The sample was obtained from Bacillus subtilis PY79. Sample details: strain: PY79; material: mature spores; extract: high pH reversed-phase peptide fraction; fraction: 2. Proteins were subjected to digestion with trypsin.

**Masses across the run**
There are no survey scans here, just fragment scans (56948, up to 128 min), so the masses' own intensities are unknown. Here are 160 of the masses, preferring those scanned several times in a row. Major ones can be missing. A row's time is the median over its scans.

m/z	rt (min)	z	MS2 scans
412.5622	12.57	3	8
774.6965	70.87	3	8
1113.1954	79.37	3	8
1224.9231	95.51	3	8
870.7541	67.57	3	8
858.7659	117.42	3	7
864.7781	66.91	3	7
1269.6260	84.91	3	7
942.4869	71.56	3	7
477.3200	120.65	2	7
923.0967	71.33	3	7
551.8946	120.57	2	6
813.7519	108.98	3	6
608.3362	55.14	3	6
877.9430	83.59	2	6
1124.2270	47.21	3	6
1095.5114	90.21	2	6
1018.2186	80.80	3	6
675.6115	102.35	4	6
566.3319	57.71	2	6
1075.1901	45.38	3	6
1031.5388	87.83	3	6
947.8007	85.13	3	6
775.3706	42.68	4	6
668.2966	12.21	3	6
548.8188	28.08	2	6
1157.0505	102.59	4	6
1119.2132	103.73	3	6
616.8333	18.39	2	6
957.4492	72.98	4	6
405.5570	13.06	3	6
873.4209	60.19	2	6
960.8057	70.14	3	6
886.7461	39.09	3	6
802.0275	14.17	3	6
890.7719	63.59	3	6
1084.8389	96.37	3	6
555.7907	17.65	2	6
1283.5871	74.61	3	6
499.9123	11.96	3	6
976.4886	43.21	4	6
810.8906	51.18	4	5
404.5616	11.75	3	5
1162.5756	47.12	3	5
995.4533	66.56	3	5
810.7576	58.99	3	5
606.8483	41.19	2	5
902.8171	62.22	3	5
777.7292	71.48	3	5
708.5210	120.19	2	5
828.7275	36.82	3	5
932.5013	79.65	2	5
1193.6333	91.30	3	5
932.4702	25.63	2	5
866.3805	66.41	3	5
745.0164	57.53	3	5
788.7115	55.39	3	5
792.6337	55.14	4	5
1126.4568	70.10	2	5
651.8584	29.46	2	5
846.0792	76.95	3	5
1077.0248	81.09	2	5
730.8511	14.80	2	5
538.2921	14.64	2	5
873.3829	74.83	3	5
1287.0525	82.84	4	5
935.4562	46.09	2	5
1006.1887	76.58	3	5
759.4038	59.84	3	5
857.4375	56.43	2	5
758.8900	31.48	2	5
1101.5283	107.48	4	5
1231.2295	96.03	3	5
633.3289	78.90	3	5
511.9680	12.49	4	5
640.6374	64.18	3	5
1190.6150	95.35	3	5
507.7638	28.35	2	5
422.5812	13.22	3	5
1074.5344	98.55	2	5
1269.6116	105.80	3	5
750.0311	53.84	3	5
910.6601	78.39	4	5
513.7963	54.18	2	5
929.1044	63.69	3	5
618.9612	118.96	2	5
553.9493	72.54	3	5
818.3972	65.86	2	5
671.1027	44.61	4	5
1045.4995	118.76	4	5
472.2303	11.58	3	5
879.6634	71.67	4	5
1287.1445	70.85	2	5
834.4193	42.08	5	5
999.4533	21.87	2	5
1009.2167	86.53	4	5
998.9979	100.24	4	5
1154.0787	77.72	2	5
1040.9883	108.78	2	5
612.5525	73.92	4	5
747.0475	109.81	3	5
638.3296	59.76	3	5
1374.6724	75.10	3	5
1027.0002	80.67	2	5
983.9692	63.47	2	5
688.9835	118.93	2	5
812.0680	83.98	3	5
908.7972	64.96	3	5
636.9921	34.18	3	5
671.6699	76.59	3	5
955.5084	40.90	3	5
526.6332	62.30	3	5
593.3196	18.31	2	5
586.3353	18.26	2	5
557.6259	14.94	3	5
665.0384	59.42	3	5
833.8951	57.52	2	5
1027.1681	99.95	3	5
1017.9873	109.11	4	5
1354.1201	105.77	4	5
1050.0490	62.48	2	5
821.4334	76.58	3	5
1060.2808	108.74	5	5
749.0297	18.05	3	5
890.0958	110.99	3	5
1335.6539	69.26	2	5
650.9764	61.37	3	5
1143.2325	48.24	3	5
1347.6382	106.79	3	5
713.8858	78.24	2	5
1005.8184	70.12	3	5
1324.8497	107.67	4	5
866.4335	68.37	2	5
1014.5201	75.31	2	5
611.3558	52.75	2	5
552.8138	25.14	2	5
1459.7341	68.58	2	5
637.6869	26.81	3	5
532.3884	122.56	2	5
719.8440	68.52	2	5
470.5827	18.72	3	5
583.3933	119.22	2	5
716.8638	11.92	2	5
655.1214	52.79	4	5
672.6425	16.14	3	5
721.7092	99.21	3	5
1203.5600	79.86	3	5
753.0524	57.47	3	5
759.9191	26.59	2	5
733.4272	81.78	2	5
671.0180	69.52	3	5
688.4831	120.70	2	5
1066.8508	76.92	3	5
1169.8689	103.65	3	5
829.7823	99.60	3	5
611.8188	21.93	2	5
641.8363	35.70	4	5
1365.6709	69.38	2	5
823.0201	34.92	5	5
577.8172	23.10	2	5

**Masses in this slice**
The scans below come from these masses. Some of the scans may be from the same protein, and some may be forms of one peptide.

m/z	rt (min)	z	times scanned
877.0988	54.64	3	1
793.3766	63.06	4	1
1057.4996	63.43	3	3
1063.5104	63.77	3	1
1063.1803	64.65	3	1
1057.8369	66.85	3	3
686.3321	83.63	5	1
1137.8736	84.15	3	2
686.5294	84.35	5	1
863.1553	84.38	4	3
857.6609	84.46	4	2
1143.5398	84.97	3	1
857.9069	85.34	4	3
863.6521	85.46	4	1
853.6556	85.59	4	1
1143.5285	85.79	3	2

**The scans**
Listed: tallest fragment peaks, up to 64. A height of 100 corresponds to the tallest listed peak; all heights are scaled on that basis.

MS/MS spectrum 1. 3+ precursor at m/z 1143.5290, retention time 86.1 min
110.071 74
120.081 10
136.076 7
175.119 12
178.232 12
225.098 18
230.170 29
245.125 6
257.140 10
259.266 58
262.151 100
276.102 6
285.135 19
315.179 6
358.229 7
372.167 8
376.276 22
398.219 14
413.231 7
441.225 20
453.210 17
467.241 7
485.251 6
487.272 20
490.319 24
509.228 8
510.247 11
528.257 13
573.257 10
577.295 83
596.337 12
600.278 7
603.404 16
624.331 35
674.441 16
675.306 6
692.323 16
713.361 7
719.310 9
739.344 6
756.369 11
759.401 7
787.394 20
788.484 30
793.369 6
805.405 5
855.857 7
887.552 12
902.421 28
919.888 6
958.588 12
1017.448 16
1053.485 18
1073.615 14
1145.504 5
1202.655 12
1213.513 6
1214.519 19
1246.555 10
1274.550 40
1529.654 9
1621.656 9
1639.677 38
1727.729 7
Top candidate: (tmt)-QEHYN(deam)DQEYSDAQM(ox)QLEDAVNALNK(tmt)
Probability: 90%
Competing matches: none
Ion assignments: y1 = 376.276; y2 = 490.319; y3 = 603.404; y4 = 674.441; y5 = 788.484; y6 = 887.552; y7 = 958.588; y8 = 1073.615; y9 = 1202.655; b1 = 358.229; b2 = 487.272; b3 = 624.331; b4 = 787.394; b5 = 902.421; b6 = 1017.448; b6++ = 509.228; b7 = 1145.504; b7++ = 573.257; b8 = 1274.550; b9++ = 719.310; b11 = 1639.677; b12++ = 855.857; b13++ = 919.888; b11-H2O = 1621.656; a3 = 596.337; a4 = 759.401; a8 = 1246.555; QM(ox) internal = 276.102; imm H = 110.071; imm Y = 136.076; whole tag = 230.170

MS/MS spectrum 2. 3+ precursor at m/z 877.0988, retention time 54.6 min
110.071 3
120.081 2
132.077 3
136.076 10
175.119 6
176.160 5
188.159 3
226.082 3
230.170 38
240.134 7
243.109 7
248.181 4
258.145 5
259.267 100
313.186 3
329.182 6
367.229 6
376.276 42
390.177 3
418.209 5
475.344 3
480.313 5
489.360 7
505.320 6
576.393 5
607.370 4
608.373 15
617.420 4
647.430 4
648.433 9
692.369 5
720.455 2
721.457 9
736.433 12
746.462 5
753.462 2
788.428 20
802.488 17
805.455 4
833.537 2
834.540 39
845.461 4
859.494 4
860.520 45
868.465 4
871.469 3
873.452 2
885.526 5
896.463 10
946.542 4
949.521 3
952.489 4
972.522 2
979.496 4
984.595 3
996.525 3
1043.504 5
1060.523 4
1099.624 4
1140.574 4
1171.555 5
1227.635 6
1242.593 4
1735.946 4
Top candidate: (tmt)-HLQQC(cam)M(ox)QAYDYAEEQLK(tmt)
Probability: 99%
Competing matches: none
Ion assignments: y1 = 376.276; y2 = 489.360; y3 = 617.420; y4 = 746.462; y6 = 946.542; b1 = 367.229; b2 = 480.313; b3 = 608.373; b4 = 736.433; b5 = 896.463; b6 = 1043.504; b7 = 1171.555; b8 = 1242.593; b6-CH4SO = 979.496; a5 = 868.465; imm H = 110.071; imm Y = 136.076; whole tag = 230.170

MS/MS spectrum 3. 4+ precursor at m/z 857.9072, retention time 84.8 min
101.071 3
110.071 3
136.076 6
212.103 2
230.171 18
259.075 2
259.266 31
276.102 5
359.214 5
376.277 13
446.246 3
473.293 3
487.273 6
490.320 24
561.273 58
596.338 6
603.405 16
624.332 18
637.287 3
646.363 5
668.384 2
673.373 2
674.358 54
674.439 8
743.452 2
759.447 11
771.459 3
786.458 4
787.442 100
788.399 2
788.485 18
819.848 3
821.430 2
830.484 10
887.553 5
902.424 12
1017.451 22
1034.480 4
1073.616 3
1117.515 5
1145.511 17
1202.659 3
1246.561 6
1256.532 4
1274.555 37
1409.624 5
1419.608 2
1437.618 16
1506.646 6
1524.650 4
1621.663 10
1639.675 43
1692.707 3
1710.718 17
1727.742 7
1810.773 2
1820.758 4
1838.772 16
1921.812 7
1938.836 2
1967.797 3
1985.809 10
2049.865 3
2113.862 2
The same neutral mass as scan 1, at another charge. The peaks in common include scan 1's y1, y2, y3, y4, y5, y6, y8 and y9.
Top candidate: (tmt)-QEHYN(deam)DQEYSDAQM(ox)QLEDAVNALNK(tmt)
Probability: 98%
Competing matches: none
Ion assignments: y1 = 376.277; y2 = 490.320; y3 = 603.405; y4 = 674.439; y5 = 788.485; y6 = 887.553; y8 = 1073.616; y9 = 1202.659; b2 = 487.273; b3 = 624.332; b5 = 902.424; b6 = 1017.451; b7 = 1145.511; b8 = 1274.555; b9 = 1437.618; b10 = 1524.650; b11 = 1639.675; b12 = 1710.718; b13 = 1838.772; b14 = 1985.809; b15 = 2113.862; y2-NH3 = 473.293; y5-NH3 = 771.459; b8-H2O = 1256.532; b9-H2O = 1419.608; b10-H2O = 1506.646; b11-H2O = 1621.663; b12-H2O = 1692.707; b13-H2O = 1820.758; b14-CH4SO = 1921.812; b14-H2O = 1967.797; b15-CH4SO = 2049.865; a3 = 596.338; a7 = 1117.515; a8 = 1246.561; a9 = 1409.624; a13 = 1810.773; QM(ox) internal = 276.102; imm Q = 101.071; imm H = 110.071; imm Y = 136.076; whole tag = 230.171

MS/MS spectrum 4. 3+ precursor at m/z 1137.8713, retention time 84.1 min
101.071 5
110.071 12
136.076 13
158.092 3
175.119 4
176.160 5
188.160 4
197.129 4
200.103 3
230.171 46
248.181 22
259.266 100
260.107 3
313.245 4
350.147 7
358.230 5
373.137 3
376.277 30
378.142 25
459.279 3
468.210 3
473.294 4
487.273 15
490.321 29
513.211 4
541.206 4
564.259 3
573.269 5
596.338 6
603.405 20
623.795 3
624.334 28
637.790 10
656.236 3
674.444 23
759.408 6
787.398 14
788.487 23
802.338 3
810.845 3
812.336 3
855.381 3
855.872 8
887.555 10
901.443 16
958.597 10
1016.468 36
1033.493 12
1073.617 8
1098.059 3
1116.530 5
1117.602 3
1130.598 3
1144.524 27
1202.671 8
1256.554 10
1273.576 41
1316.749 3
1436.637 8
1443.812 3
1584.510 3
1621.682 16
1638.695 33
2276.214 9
Against scan 1, this peptide measures about 16.97 Da lighter. Recurring here: that scan's y2, y3, y4, y5, y6, y7, y8 and y9.
Top candidate: (tmt)-QEHYNDQEYSDAQMQLEDAVNALNK(tmt)
Probability: 90%
Competing matches: none
Ion assignments: y1 = 376.277; y2 = 490.321; y3 = 603.405; y4 = 674.444; y5 = 788.487; y6 = 887.555; y7 = 958.597; y8 = 1073.617; y9 = 1202.671; y11 = 1443.812; b1 = 358.230; b2 = 487.273; b3 = 624.334; b4 = 787.398; b5 = 901.443; b6 = 1016.468; b7 = 1144.524; b8 = 1273.576; b9 = 1436.637; b11 = 1638.695; y2-NH3 = 473.294; b7-NH3++ = 564.259; b8-NH3 = 1256.554; b11-NH3 = 1621.682; b11-H2O++ = 810.845; a2 = 459.279; a3 = 596.338; a4 = 759.408; a7 = 1116.530; AQ internal = 200.103; QM internal = 260.107; DQE internal = 373.137; imm Q = 101.071; imm H = 110.071; imm Y = 136.076; whole tag = 230.171

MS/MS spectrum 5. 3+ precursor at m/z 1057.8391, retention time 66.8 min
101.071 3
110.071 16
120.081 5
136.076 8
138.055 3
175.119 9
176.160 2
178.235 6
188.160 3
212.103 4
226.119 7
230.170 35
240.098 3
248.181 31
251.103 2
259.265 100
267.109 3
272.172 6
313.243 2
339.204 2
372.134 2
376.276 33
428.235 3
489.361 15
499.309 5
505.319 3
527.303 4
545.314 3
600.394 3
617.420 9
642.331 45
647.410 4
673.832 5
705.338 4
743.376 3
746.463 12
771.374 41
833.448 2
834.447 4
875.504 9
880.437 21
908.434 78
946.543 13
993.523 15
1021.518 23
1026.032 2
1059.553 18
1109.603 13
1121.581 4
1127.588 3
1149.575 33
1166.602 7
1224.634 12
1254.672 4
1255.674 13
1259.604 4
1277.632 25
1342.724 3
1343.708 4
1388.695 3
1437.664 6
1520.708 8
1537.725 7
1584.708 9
Compared with scan 2, this peptide measures about 542.22 Da heavier. Recurring here: scan 2's y1, y2, y3, y4 and y6.
Top candidate: (tmt)-QSVDEHLQQC(cam)MQAYDYAEEQLK(tmt)
Probability: 90%
Competing matches: none
Ion assignments: y1 = 376.276; y2 = 489.361; y3 = 617.420; y4 = 746.463; y5 = 875.504; y6 = 946.543; y7 = 1109.603; y8 = 1224.634; b8 = 1166.602; y3-NH3 = 600.394; b2-NH3 = 428.235; b3-NH3 = 527.303; b4-NH3 = 642.331; b5-NH3 = 771.374; b6-NH3 = 908.434; b7-NH3 = 1021.518; b8-NH3 = 1149.575; b9-NH3 = 1277.632; b10-NH3 = 1437.664; EH internal = 267.109; imm Q = 101.071; imm H = 110.071; imm Y = 136.076; whole tag = 230.170

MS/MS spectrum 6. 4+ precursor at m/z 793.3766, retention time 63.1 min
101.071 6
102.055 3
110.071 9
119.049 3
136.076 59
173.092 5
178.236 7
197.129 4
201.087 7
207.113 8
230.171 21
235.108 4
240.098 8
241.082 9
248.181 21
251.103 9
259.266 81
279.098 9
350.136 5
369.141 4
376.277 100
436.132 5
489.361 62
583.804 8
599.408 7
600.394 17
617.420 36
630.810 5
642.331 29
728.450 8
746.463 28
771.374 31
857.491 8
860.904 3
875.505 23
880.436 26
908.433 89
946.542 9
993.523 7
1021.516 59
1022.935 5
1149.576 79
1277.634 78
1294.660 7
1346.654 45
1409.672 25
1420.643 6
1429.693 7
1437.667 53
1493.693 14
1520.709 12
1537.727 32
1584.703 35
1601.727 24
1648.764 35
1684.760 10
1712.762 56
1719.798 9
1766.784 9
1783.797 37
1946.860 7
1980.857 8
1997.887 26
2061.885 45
Top candidate: not identified

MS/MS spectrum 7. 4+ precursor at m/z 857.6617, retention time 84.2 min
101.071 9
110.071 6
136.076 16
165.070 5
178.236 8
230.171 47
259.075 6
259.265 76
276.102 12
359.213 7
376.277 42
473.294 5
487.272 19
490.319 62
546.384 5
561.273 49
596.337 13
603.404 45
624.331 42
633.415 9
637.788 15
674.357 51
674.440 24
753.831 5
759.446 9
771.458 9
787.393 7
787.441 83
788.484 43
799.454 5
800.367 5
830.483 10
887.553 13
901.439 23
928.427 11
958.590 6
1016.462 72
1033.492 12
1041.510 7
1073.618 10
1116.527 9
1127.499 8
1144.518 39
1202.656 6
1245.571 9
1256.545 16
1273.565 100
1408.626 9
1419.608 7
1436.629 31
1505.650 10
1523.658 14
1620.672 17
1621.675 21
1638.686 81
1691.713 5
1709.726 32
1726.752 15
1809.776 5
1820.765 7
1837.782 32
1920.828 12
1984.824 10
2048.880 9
Compared with scan 1, this peptide measures about 0.95 Da lighter. Recurring here: that scan's y2, y3, y4, y5, y6, y7, y8 and y9.
Top candidate: (tmt)-QEHYNDQEYSDAQM(ox)QLEDAVNALNK(tmt)
Probability: 99%
Competing matches: none
Ion assignments: y1 = 376.277; y2 = 490.319; y3 = 603.404; y4 = 674.440; y5 = 788.484; y6 = 887.553; y7 = 958.590; y8 = 1073.618; y9 = 1202.656; b2 = 487.272; b3 = 624.331; b4 = 787.393; b5 = 901.439; b6 = 1016.462; b7 = 1144.518; b8 = 1273.565; b9 = 1436.629; b10 = 1523.658; b11 = 1638.686; b12 = 1709.726; b13 = 1837.782; b14 = 1984.824; y2-NH3 = 473.294; y5-NH3 = 771.458; b7-NH3 = 1127.499; b8-NH3 = 1256.545; b9-NH3 = 1419.608; b10-H2O = 1505.650; b11-H2O = 1620.672; b11-NH3 = 1621.675; b12-H2O = 1691.713; b13-NH3 = 1820.765; b14-CH4SO = 1920.828; b15-CH4SO = 2048.880; a3 = 596.337; a7 = 1116.527; a8 = 1245.571; a9 = 1408.626; QM(ox) internal = 276.102; imm Q = 101.071; imm H = 110.071; imm Y = 136.076; whole tag = 230.171

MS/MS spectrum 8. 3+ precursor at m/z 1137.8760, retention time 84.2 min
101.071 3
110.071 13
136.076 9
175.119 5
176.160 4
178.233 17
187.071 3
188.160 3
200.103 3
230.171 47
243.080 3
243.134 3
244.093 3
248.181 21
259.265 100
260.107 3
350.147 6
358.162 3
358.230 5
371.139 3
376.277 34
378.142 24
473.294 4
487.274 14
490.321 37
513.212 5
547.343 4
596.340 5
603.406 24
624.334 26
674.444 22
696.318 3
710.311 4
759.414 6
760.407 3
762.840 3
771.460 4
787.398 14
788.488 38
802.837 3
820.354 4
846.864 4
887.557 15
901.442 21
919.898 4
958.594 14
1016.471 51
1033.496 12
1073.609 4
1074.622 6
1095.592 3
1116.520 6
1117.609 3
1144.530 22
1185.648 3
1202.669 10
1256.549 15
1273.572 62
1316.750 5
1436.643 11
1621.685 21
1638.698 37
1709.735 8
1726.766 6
The same precursor as scan 4 and at about the same time. The peaks in common include scan 4's y1, y2, y3, y4, y5, y6, y7 and y9.
Top candidate: (tmt)-QEHYNDQEYSDAQMQLEDAVNALNK(tmt)
Probability: 99%
Competing matches: none
Ion assignments: y1 = 376.277; y2 = 490.321; y3 = 603.406; y4 = 674.444; y5 = 788.488; y6 = 887.557; y7 = 958.594; y9 = 1202.669; b1 = 358.230; b2 = 487.274; b3 = 624.334; b4 = 787.398; b5 = 901.442; b6 = 1016.471; b7 = 1144.530; b8 = 1273.572; b9 = 1436.643; b11 = 1638.698; b12 = 1709.735; y2-NH3 = 473.294; y5-NH3 = 771.460; y9-NH3 = 1185.648; b8-NH3 = 1256.549; b9-NH3++ = 710.311; b11-NH3 = 1621.685; b12-NH3++ = 846.864; a3 = 596.340; DA internal = 187.071; AQ internal = 200.103; LE internal = 243.134; DQ internal = 244.093; QM internal = 260.107; LED internal = 358.162; imm Q = 101.071; imm H = 110.071; imm Y = 136.076; whole tag = 230.171

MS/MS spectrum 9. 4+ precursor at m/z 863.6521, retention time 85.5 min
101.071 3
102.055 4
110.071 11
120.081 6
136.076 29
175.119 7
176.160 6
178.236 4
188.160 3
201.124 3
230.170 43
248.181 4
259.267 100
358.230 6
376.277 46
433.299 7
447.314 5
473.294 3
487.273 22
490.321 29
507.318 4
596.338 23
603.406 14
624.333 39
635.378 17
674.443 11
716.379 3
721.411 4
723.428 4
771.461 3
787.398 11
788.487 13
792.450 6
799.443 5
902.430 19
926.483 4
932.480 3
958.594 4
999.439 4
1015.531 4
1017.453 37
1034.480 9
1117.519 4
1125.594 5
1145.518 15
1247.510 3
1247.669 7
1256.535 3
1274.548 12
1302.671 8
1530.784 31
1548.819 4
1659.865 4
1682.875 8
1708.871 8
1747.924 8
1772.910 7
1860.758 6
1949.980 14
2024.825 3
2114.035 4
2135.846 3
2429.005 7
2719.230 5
Top candidate: (tmt)-QEHYNDQEYSDAQM(ox)QLEDAVNALNK(tmt) with an aluminium ion in place of three protons (+23.958 Da) (unlocalised)
Probability: 40%
Competing matches: none
Ion assignments: y1 = 376.277; y2 = 490.321; y3 = 603.406; y4 = 674.443; y5 = 788.487; y7 = 958.594; b1 = 358.230; b2 = 487.273; b3 = 624.333; b4 = 787.398; b18++ = 1247.510; y2-NH3 = 473.294; y5-NH3 = 771.461; y14-NH3 = 1772.910; b6-NH3 = 999.439; a3 = 596.338; imm Q = 101.071; imm E = 102.055; imm H = 110.071; imm Y = 136.076; whole tag = 230.170

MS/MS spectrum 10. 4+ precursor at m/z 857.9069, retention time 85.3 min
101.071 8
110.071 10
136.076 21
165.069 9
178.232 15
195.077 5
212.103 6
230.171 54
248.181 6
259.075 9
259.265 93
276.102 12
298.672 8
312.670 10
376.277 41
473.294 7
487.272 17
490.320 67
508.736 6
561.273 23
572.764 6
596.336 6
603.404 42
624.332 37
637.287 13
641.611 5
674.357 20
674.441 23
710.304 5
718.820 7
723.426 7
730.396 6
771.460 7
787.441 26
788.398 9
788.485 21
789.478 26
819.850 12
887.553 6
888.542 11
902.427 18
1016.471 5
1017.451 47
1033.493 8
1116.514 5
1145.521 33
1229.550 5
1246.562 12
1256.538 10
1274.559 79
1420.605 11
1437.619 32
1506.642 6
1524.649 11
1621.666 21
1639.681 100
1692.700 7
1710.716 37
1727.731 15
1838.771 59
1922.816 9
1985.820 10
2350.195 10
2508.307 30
The same precursor as scan 3. Shared peaks include scan 3's b13, b14, y1, y2, y3, y4, y5 and y6.
Top candidate: (tmt)-QEHYN(deam)DQEYSDAQM(ox)QLEDAVNALNK(tmt)
Probability: 85%
Competing matches: (tmt)-QEHYNDQEYSDAQM(ox)QLEDAVNALNK(tmt) at M+1 (confidence 5%)
Ion assignments, assuming the first: y1 = 376.277; y2 = 490.320; y3 = 603.404; y4 = 674.441; y5 = 788.485; y6 = 887.553; b2 = 487.272; b3 = 624.332; b3++ = 312.670; b5 = 902.427; b6 = 1017.451; b8 = 1274.559; b9 = 1437.619; b10 = 1524.649; b11 = 1639.681; b12 = 1710.716; b13 = 1838.771; b14 = 1985.820; y2-NH3 = 473.294; y5-NH3 = 771.460; b8-H2O = 1256.538; b9-H2O++ = 710.304; b10-H2O = 1506.642; b11-H2O = 1621.666; b12-H2O = 1692.700; a3 = 596.336; a8 = 1246.562; QM(ox) internal = 276.102; imm Q = 101.071; imm H = 110.071; imm Y = 136.076; whole tag = 230.171

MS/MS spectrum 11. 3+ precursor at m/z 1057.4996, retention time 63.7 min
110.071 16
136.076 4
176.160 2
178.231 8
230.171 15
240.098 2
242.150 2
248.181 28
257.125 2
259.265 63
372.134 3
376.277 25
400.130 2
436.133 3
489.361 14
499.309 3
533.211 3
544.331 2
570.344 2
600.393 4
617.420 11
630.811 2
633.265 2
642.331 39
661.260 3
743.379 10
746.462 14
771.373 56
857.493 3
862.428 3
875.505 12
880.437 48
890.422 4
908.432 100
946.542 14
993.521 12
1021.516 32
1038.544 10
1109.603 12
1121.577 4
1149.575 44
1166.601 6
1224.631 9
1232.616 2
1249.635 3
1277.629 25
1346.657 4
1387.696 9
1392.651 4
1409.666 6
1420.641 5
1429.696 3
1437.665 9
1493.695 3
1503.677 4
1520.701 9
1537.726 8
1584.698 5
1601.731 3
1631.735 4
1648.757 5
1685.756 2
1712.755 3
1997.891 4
Top candidate: not identified

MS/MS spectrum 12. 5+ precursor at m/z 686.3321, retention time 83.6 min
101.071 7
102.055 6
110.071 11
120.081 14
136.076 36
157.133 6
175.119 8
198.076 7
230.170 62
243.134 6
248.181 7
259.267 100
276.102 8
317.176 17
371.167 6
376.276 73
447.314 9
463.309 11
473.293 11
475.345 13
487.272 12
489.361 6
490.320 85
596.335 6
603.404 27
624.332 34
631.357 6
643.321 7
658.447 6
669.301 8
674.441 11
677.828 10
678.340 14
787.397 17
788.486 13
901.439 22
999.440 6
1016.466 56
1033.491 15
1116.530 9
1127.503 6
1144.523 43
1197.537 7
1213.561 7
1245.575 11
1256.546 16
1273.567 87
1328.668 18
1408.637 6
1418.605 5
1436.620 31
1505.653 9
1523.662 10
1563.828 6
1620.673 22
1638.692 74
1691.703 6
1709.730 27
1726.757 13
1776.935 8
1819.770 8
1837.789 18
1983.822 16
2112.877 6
Same neutral mass as scan 7, in a different charge state. Recurring here: scan 7's b11, b12, b13, y1, y2, y3, y4 and y5.
Top candidate: (tmt)-QEHYNDQEYSDAQM(ox)QLEDAVNALNK(tmt)
Probability: 90%
Competing matches: none
Ion assignments: y1 = 376.276; y2 = 490.320; y3 = 603.404; y4 = 674.441; y5 = 788.486; b2 = 487.272; b3 = 624.332; b4 = 787.397; b5 = 901.439; b6 = 1016.466; b7 = 1144.523; b8 = 1273.567; b9 = 1436.620; b10 = 1523.662; b11 = 1638.692; b12 = 1709.730; b13 = 1837.789; b15 = 2112.877; y2-NH3 = 473.293; b6-NH3 = 999.440; b7-NH3 = 1127.503; b8-NH3 = 1256.546; b10-H2O = 1505.653; b11-H2O = 1620.673; b12-H2O = 1691.703; b13-H2O = 1819.770; a3 = 596.335; a7 = 1116.530; a8 = 1245.575; a9 = 1408.637; LE internal = 243.134; QM(ox) internal = 276.102; imm Q = 101.071; imm E = 102.055; imm H = 110.071; imm Y = 136.076; whole tag = 230.170

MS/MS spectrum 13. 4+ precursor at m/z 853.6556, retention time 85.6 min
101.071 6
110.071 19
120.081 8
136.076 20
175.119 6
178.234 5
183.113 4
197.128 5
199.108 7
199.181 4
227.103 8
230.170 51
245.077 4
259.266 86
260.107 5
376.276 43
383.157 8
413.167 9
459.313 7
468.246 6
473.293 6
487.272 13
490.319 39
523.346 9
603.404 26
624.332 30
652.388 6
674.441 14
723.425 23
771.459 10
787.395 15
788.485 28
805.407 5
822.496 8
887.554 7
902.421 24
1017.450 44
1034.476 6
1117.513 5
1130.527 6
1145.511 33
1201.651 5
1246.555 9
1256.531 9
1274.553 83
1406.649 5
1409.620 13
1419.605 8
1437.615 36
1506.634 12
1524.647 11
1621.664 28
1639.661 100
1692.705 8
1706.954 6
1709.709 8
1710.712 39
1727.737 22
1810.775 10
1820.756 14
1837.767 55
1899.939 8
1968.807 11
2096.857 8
The same neutral mass as scan 4, in a different charge state. Shared peaks include scan 4's b3, b4, y1, y2, y3, y4, y5 and y6.
Top candidate: (tmt)-QEHYNDQEYSDAQMQLEDAVNALNK(tmt)
Probability: 98%
Competing matches: none
Ion assignments: y1 = 376.276; y2 = 490.319; y3 = 603.404; y4 = 674.441; y5 = 788.485; y6 = 887.554; b2 = 487.272; b3 = 624.332; b4 = 787.395; y2-NH3 = 473.293; y5-NH3 = 771.459; b8-NH3 = 1256.531; b9-NH3 = 1419.605; b10-NH3 = 1506.634; b11-NH3 = 1621.664; b12-NH3 = 1692.705; b13-NH3 = 1820.756; imm Q = 101.071; imm H = 110.071; imm Y = 136.076; whole tag = 230.170

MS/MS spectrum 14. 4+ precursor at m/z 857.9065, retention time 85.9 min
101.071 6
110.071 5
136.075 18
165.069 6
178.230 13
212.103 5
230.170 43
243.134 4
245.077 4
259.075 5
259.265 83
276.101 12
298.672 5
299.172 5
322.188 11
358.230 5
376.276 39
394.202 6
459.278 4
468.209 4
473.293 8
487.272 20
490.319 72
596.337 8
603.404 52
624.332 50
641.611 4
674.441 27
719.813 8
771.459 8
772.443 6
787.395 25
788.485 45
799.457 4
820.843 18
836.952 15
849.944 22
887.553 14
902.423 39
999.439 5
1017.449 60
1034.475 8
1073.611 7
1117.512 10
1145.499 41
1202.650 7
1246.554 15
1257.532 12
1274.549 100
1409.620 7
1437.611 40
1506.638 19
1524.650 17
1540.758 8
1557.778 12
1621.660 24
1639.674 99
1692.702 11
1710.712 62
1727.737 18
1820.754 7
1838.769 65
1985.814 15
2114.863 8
The same precursor as scan 10. The peaks in common include that scan's b13, b14, y1, y2, y3, y4, y5 and y6.
Top candidate: (tmt)-QEHYN(deam)DQEYSDAQM(ox)QLEDAVNALNK(tmt)
Probability: 99%
Competing matches: none
Ion assignments: y1 = 376.276; y2 = 490.319; y3 = 603.404; y4 = 674.441; y5 = 788.485; y6 = 887.553; y8 = 1073.611; y9 = 1202.650; b1 = 358.230; b2 = 487.272; b3 = 624.332; b4 = 787.395; b4++ = 394.202; b5 = 902.423; b6 = 1017.449; b7 = 1145.499; b8 = 1274.549; b9 = 1437.611; b10 = 1524.650; b11 = 1639.674; b12 = 1710.712; b13 = 1838.769; b14 = 1985.814; y2-NH3 = 473.293; y5-NH3 = 771.459; b6-H2O = 999.439; b8-NH3 = 1257.532; b10-H2O = 1506.638; b11-H2O = 1621.660; b12-H2O = 1692.702; b13-H2O = 1820.754; a2 = 459.278; a3 = 596.337; a7 = 1117.512; a8 = 1246.554; a9 = 1409.620; LE internal = 243.134; ED internal = 245.077; QM(ox) internal = 276.101; NAL internal = 299.172; imm Q = 101.071; imm H = 110.071; imm Y = 136.075; whole tag = 230.170

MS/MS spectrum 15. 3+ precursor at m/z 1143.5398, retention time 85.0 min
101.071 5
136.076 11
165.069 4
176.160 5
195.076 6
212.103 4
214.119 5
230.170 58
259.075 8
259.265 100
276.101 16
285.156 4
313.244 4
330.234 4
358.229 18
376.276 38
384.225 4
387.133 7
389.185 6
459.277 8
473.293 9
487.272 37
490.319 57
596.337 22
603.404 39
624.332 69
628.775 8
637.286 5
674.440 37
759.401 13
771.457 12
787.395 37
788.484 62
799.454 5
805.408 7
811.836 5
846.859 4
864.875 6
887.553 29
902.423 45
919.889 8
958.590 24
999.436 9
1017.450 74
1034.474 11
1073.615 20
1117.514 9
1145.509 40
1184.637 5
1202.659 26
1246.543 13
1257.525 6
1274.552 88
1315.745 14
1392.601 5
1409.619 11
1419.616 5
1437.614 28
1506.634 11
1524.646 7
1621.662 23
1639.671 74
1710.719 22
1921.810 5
The same neutral mass as scan 14, at another charge. Recurring here: scan 14's y1, y2, y3, y4, y5, y6, y8 and y9.
Top candidate: (tmt)-QEHYN(deam)DQEYSDAQM(ox)QLEDAVNALNK(tmt)
Probability: 99%
Competing matches: none
Ion assignments: y1 = 376.276; y2 = 490.319; y3 = 603.404; y4 = 674.440; y5 = 788.484; y6 = 887.553; y7 = 958.590; y8 = 1073.615; y9 = 1202.659; y10 = 1315.745; b1 = 358.229; b2 = 487.272; b3 = 624.332; b4 = 787.395; b5 = 902.423; b6 = 1017.450; b7 = 1145.509; b8 = 1274.552; b9 = 1437.614; b10 = 1524.646; b11 = 1639.671; b12 = 1710.719; b13++ = 919.889; y2-NH3 = 473.293; y5-NH3 = 771.457; b6-H2O = 999.436; b8-NH3 = 1257.525; b8-H2O++ = 628.775; b9-H2O = 1419.616; b10-H2O = 1506.634; b11-H2O = 1621.662; b12-H2O++ = 846.859; b14-CH4SO = 1921.810; a1 = 330.234; a2 = 459.277; a3 = 596.337; a4 = 759.401; a7 = 1117.514; a9 = 1409.619; VN internal = 214.119; QM(ox) internal = 276.101; AVN internal = 285.156; M(ox)QL internal = 389.185; imm Q = 101.071; imm Y = 136.076; whole tag = 230.170

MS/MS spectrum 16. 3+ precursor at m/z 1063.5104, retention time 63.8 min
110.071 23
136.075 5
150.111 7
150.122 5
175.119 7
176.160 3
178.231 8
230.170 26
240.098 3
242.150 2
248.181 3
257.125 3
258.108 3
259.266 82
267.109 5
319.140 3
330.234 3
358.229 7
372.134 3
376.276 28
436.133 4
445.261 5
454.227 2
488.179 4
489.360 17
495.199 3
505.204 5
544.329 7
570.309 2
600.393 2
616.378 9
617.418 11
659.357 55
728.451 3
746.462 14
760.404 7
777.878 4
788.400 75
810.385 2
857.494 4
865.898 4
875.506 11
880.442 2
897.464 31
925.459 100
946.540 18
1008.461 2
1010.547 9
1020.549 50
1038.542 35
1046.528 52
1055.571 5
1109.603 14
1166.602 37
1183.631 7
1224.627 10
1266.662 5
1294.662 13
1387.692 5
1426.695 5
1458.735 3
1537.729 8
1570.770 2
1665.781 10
Top candidate: (tmt)-QSVDEHLQQC(cam)M(ox)QAYDYAEEQLK(tmt) at M+1
Probability: 98%
Competing matches: none
Ion assignments: y1 = 376.276; y2 = 489.360; y3 = 617.418; y4 = 746.462; y5 = 875.506; y6 = 946.540; y7 = 1109.603; y8 = 1224.627; y9 = 1387.692; y10 = 1458.735; b1 = 358.229; b2 = 445.261; b3 = 544.329; b4 = 659.357; b5 = 788.400; b6 = 925.459; b7 = 1038.542; b8 = 1166.602; b9 = 1294.662; y3-NH3 = 600.393; y4-H2O = 728.451; y5-H2O = 857.494; b6-H2O++ = 454.227; b11-CH4SO = 1537.729; b12-CH4SO = 1665.781; a1 = 330.234; a5 = 760.404; a6 = 897.464; a7 = 1010.547; a9 = 1266.662; EQ-H2O internal = 240.098; LQ internal = 242.150; QQ internal = 257.125; EQ internal = 258.108; EH internal = 267.109; QC(cam)M(ox) internal = 436.133; imm H = 110.071; imm Y = 136.075; whole tag = 230.170

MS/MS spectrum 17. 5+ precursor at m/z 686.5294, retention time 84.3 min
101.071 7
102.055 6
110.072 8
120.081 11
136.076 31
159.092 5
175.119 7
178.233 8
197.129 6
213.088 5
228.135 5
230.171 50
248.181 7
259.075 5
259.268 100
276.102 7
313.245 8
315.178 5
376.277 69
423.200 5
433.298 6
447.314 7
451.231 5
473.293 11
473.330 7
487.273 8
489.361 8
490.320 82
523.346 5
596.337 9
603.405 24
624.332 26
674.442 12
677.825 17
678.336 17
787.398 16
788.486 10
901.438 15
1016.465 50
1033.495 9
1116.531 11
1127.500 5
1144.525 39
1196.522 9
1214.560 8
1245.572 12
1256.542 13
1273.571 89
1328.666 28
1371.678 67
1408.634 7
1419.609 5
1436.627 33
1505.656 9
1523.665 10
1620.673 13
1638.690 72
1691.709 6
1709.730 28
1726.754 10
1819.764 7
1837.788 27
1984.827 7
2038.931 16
Top candidate: (tmt)-QEHYNDQEYSDAQM(ox)QLEDAVNALNK(tmt) at M+1
Probability: 98%
Competing matches: none
Ion assignments: y1 = 376.277; y2 = 490.320; y3 = 603.405; y4 = 674.442; y5 = 788.486; b2 = 487.273; b3 = 624.332; b4 = 787.398; b5 = 901.438; b6 = 1016.465; b7 = 1144.525; b8 = 1273.571; b9 = 1436.627; b10 = 1523.665; b11 = 1638.690; b12 = 1709.730; b13 = 1837.788; b14 = 1984.827; y2-NH3 = 473.293; b7-NH3 = 1127.500; b8-NH3 = 1256.542; b9-NH3 = 1419.609; b10-H2O = 1505.656; b11-H2O = 1620.673; b12-H2O = 1691.709; b13-H2O = 1819.764; a3 = 596.337; a7 = 1116.531; a8 = 1245.572; a9 = 1408.634; LN internal = 228.135; QM(ox) internal = 276.102; imm Q = 101.071; imm E = 102.055; imm H = 110.072; imm Y = 136.076; whole tag = 230.171

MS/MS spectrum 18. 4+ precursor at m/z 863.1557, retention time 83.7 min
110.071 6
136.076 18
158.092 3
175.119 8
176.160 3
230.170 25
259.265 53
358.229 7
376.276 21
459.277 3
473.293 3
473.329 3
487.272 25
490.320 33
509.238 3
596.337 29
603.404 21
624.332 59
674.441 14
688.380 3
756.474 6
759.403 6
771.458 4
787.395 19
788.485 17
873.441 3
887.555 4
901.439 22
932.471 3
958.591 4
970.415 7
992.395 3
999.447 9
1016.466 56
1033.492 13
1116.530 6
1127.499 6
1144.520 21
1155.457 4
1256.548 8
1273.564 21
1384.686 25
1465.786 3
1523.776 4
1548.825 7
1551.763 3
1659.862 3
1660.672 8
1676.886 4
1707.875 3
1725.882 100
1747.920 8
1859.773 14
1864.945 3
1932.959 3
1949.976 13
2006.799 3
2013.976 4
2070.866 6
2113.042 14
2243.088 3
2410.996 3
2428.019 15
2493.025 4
Compared with scan 12, this peptide measures about 21.97 Da heavier. Shared peaks include scan 12's b6, b7, b8, y1, y2, y3, y4 and y5. Shifted by that mass: scan 12's b11 to 1660.672, b13 to 1859.773.
Top candidate: (tmt)-QEHYNDQEYSDAQM(ox)QLEDAVNALNK(tmt) and a sodium ion in place of a proton (+21.982 Da), position not fixed by the fragments
Probability: 90%
Competing matches: none
Ion assignments: y1 = 376.276; y2 = 490.320; y3 = 603.404; y4 = 674.441; y5 = 788.485; y6 = 887.555; y7 = 958.591; y16 = 2013.976; b1 = 358.229; b2 = 487.272; b3 = 624.332; b4 = 787.395; b5 = 901.439; b6 = 1016.466; b7 = 1144.520; b8 = 1273.564; b11 = 1660.672; b13 = 1859.773; b14 = 2006.799; y2-NH3 = 473.293; y5-NH3 = 771.458; y16-CH4SO = 1949.976; y17-CH4SO = 2113.042; b6-NH3 = 999.447; b7-NH3 = 1127.499; b8-NH3 = 1256.548; b15-CH4SO = 2070.866; b18-CH4SO = 2428.019; a2 = 459.277; a3 = 596.337; a4 = 759.403; a5 = 873.441; a7 = 1116.530; imm H = 110.071; imm Y = 136.076; whole tag = 230.170

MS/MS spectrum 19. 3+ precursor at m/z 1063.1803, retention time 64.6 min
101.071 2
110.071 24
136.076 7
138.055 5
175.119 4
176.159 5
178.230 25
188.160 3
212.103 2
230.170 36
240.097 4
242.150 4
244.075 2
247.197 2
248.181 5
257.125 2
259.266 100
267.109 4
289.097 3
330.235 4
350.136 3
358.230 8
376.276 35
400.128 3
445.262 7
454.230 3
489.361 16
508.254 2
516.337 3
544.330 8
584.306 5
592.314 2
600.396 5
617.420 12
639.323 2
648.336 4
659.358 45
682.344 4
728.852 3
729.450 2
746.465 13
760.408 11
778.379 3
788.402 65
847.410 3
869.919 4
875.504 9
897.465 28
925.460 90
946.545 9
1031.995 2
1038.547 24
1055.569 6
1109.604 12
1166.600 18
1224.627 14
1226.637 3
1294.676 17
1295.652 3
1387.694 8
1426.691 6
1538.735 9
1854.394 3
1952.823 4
Against scan 5, this peptide measures about 16.02 Da heavier. Recurring here: that scan's y1, y2, y3, y4, y5, y6, y7 and y8.
Top candidate: (tmt)-QSVDEHLQQC(cam)M(ox)QAYDYAEEQLK(tmt)
Probability: 90%
Competing matches: none
Ion assignments: y1 = 376.276; y2 = 489.361; y3 = 617.420; y4 = 746.465; y5 = 875.504; y6 = 946.545; y7 = 1109.604; y8 = 1224.627; y9 = 1387.694; b1 = 358.230; b2 = 445.262; b3 = 544.330; b4 = 659.358; b5 = 788.402; b6 = 925.460; b7 = 1038.547; b8 = 1166.600; b9 = 1294.676; y3-NH3 = 600.396; b6-H2O++ = 454.230; b9-NH3++ = 639.323; a1 = 330.235; a3 = 516.337; a5 = 760.408; a6 = 897.465; LQ internal = 242.150; QQ internal = 257.125; EH internal = 267.109; QC(cam) internal = 289.097; AYD internal = 350.136; EHLQ internal = 508.254; imm Q = 101.071; imm H = 110.071; imm Y = 136.076; whole tag = 230.170

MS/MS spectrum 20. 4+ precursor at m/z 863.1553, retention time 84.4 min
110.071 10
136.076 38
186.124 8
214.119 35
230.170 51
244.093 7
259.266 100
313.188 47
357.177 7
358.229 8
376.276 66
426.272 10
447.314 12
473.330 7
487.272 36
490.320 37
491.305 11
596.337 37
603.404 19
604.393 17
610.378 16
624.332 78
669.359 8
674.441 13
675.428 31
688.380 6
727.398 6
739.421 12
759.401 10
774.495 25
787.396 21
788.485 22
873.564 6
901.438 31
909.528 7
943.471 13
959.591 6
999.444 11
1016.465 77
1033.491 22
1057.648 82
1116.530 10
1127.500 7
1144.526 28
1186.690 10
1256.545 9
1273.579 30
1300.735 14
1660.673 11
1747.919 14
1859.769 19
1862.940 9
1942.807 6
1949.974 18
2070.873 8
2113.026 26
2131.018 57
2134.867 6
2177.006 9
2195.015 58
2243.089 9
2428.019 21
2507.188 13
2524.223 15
Same precursor as scan 18. Recurring here: scan 18's b8, b11, b13, y1, y2, y3, y4 and y5.
Top candidate: (tmt)-QEHYNDQEYSDAQM(ox)QLEDAVNALNK(tmt) + a sodium ion in place of a proton (+21.982 Da) (site open)
Probability: 90%
Competing matches: none
Ion assignments: y1 = 376.276; y2 = 490.320; y3 = 603.404; y4 = 674.441; y5 = 788.485; b1 = 358.229; b2 = 487.272; b3 = 624.332; b4 = 787.396; b5 = 901.438; b6 = 1016.465; b7 = 1144.526; b8 = 1273.579; b11 = 1660.673; b13 = 1859.769; b15 = 2134.867; y15-CH4SO = 1862.940; y16-CH4SO = 1949.974; b6-NH3 = 999.444; b7-NH3 = 1127.500; b8-NH3 = 1256.545; b14-CH4SO = 1942.807; b15-CH4SO = 2070.873; b18-CH4SO = 2428.019; a3 = 596.337; a4 = 759.401; a7 = 1116.530; VN-CO internal = 186.124; VN internal = 214.119; DQ internal = 244.093; imm H = 110.071; imm Y = 136.076; whole tag = 230.170

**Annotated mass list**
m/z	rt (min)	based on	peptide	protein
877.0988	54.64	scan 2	(tmt)-HLQQC(cam)M(ox)QAYDYAEEQLK(tmt)	ytzC
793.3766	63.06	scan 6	unknown	-
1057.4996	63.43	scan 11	unknown	-
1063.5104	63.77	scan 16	(tmt)-QSVDEHLQQC(cam)M(ox)QAYDYAEEQLK(tmt) at M+1	ytzC
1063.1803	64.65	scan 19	(tmt)-QSVDEHLQQC(cam)M(ox)QAYDYAEEQLK(tmt)	ytzC
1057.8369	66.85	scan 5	(tmt)-QSVDEHLQQC(cam)MQAYDYAEEQLK(tmt)	ytzC
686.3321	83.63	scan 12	(tmt)-QEHYNDQEYSDAQM(ox)QLEDAVNALNK(tmt)	ytzC
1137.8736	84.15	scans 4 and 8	(tmt)-QEHYNDQEYSDAQMQLEDAVNALNK(tmt)	ytzC
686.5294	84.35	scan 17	(tmt)-QEHYNDQEYSDAQM(ox)QLEDAVNALNK(tmt) at M+1	ytzC
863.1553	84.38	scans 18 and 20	(tmt)-QEHYNDQEYSDAQM(ox)QLEDAVNALNK(tmt), carrying a sodium ion in place of a proton (+21.982 Da) at an undetermined site	ytzC
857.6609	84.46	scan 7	(tmt)-QEHYNDQEYSDAQM(ox)QLEDAVNALNK(tmt)	ytzC
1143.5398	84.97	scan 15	(tmt)-QEHYN(deam)DQEYSDAQM(ox)QLEDAVNALNK(tmt)	ytzC
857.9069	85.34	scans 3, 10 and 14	(tmt)-QEHYN(deam)DQEYSDAQM(ox)QLEDAVNALNK(tmt)	ytzC
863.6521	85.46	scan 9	(tmt)-QEHYNDQEYSDAQM(ox)QLEDAVNALNK(tmt) with an aluminium ion in place of three protons (+23.958 Da) (unlocalised) (only a guess)	ytzC, if the peptide is right
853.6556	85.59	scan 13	(tmt)-QEHYNDQEYSDAQMQLEDAVNALNK(tmt)	ytzC
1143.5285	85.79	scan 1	(tmt)-QEHYN(deam)DQEYSDAQM(ox)QLEDAVNALNK(tmt)	ytzC

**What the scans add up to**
- Scans 1, 2, 3, 4, 5, 7, 8, 10, 12, 13, 14, 15, 16, 17, 18, 19 and 20: 3 peptides of Uncharacterized protein YtzC (ytzC, O32073). These scans cover residues 5-26 and 31-55 of its 90 residues. Scan 9 may belong here too.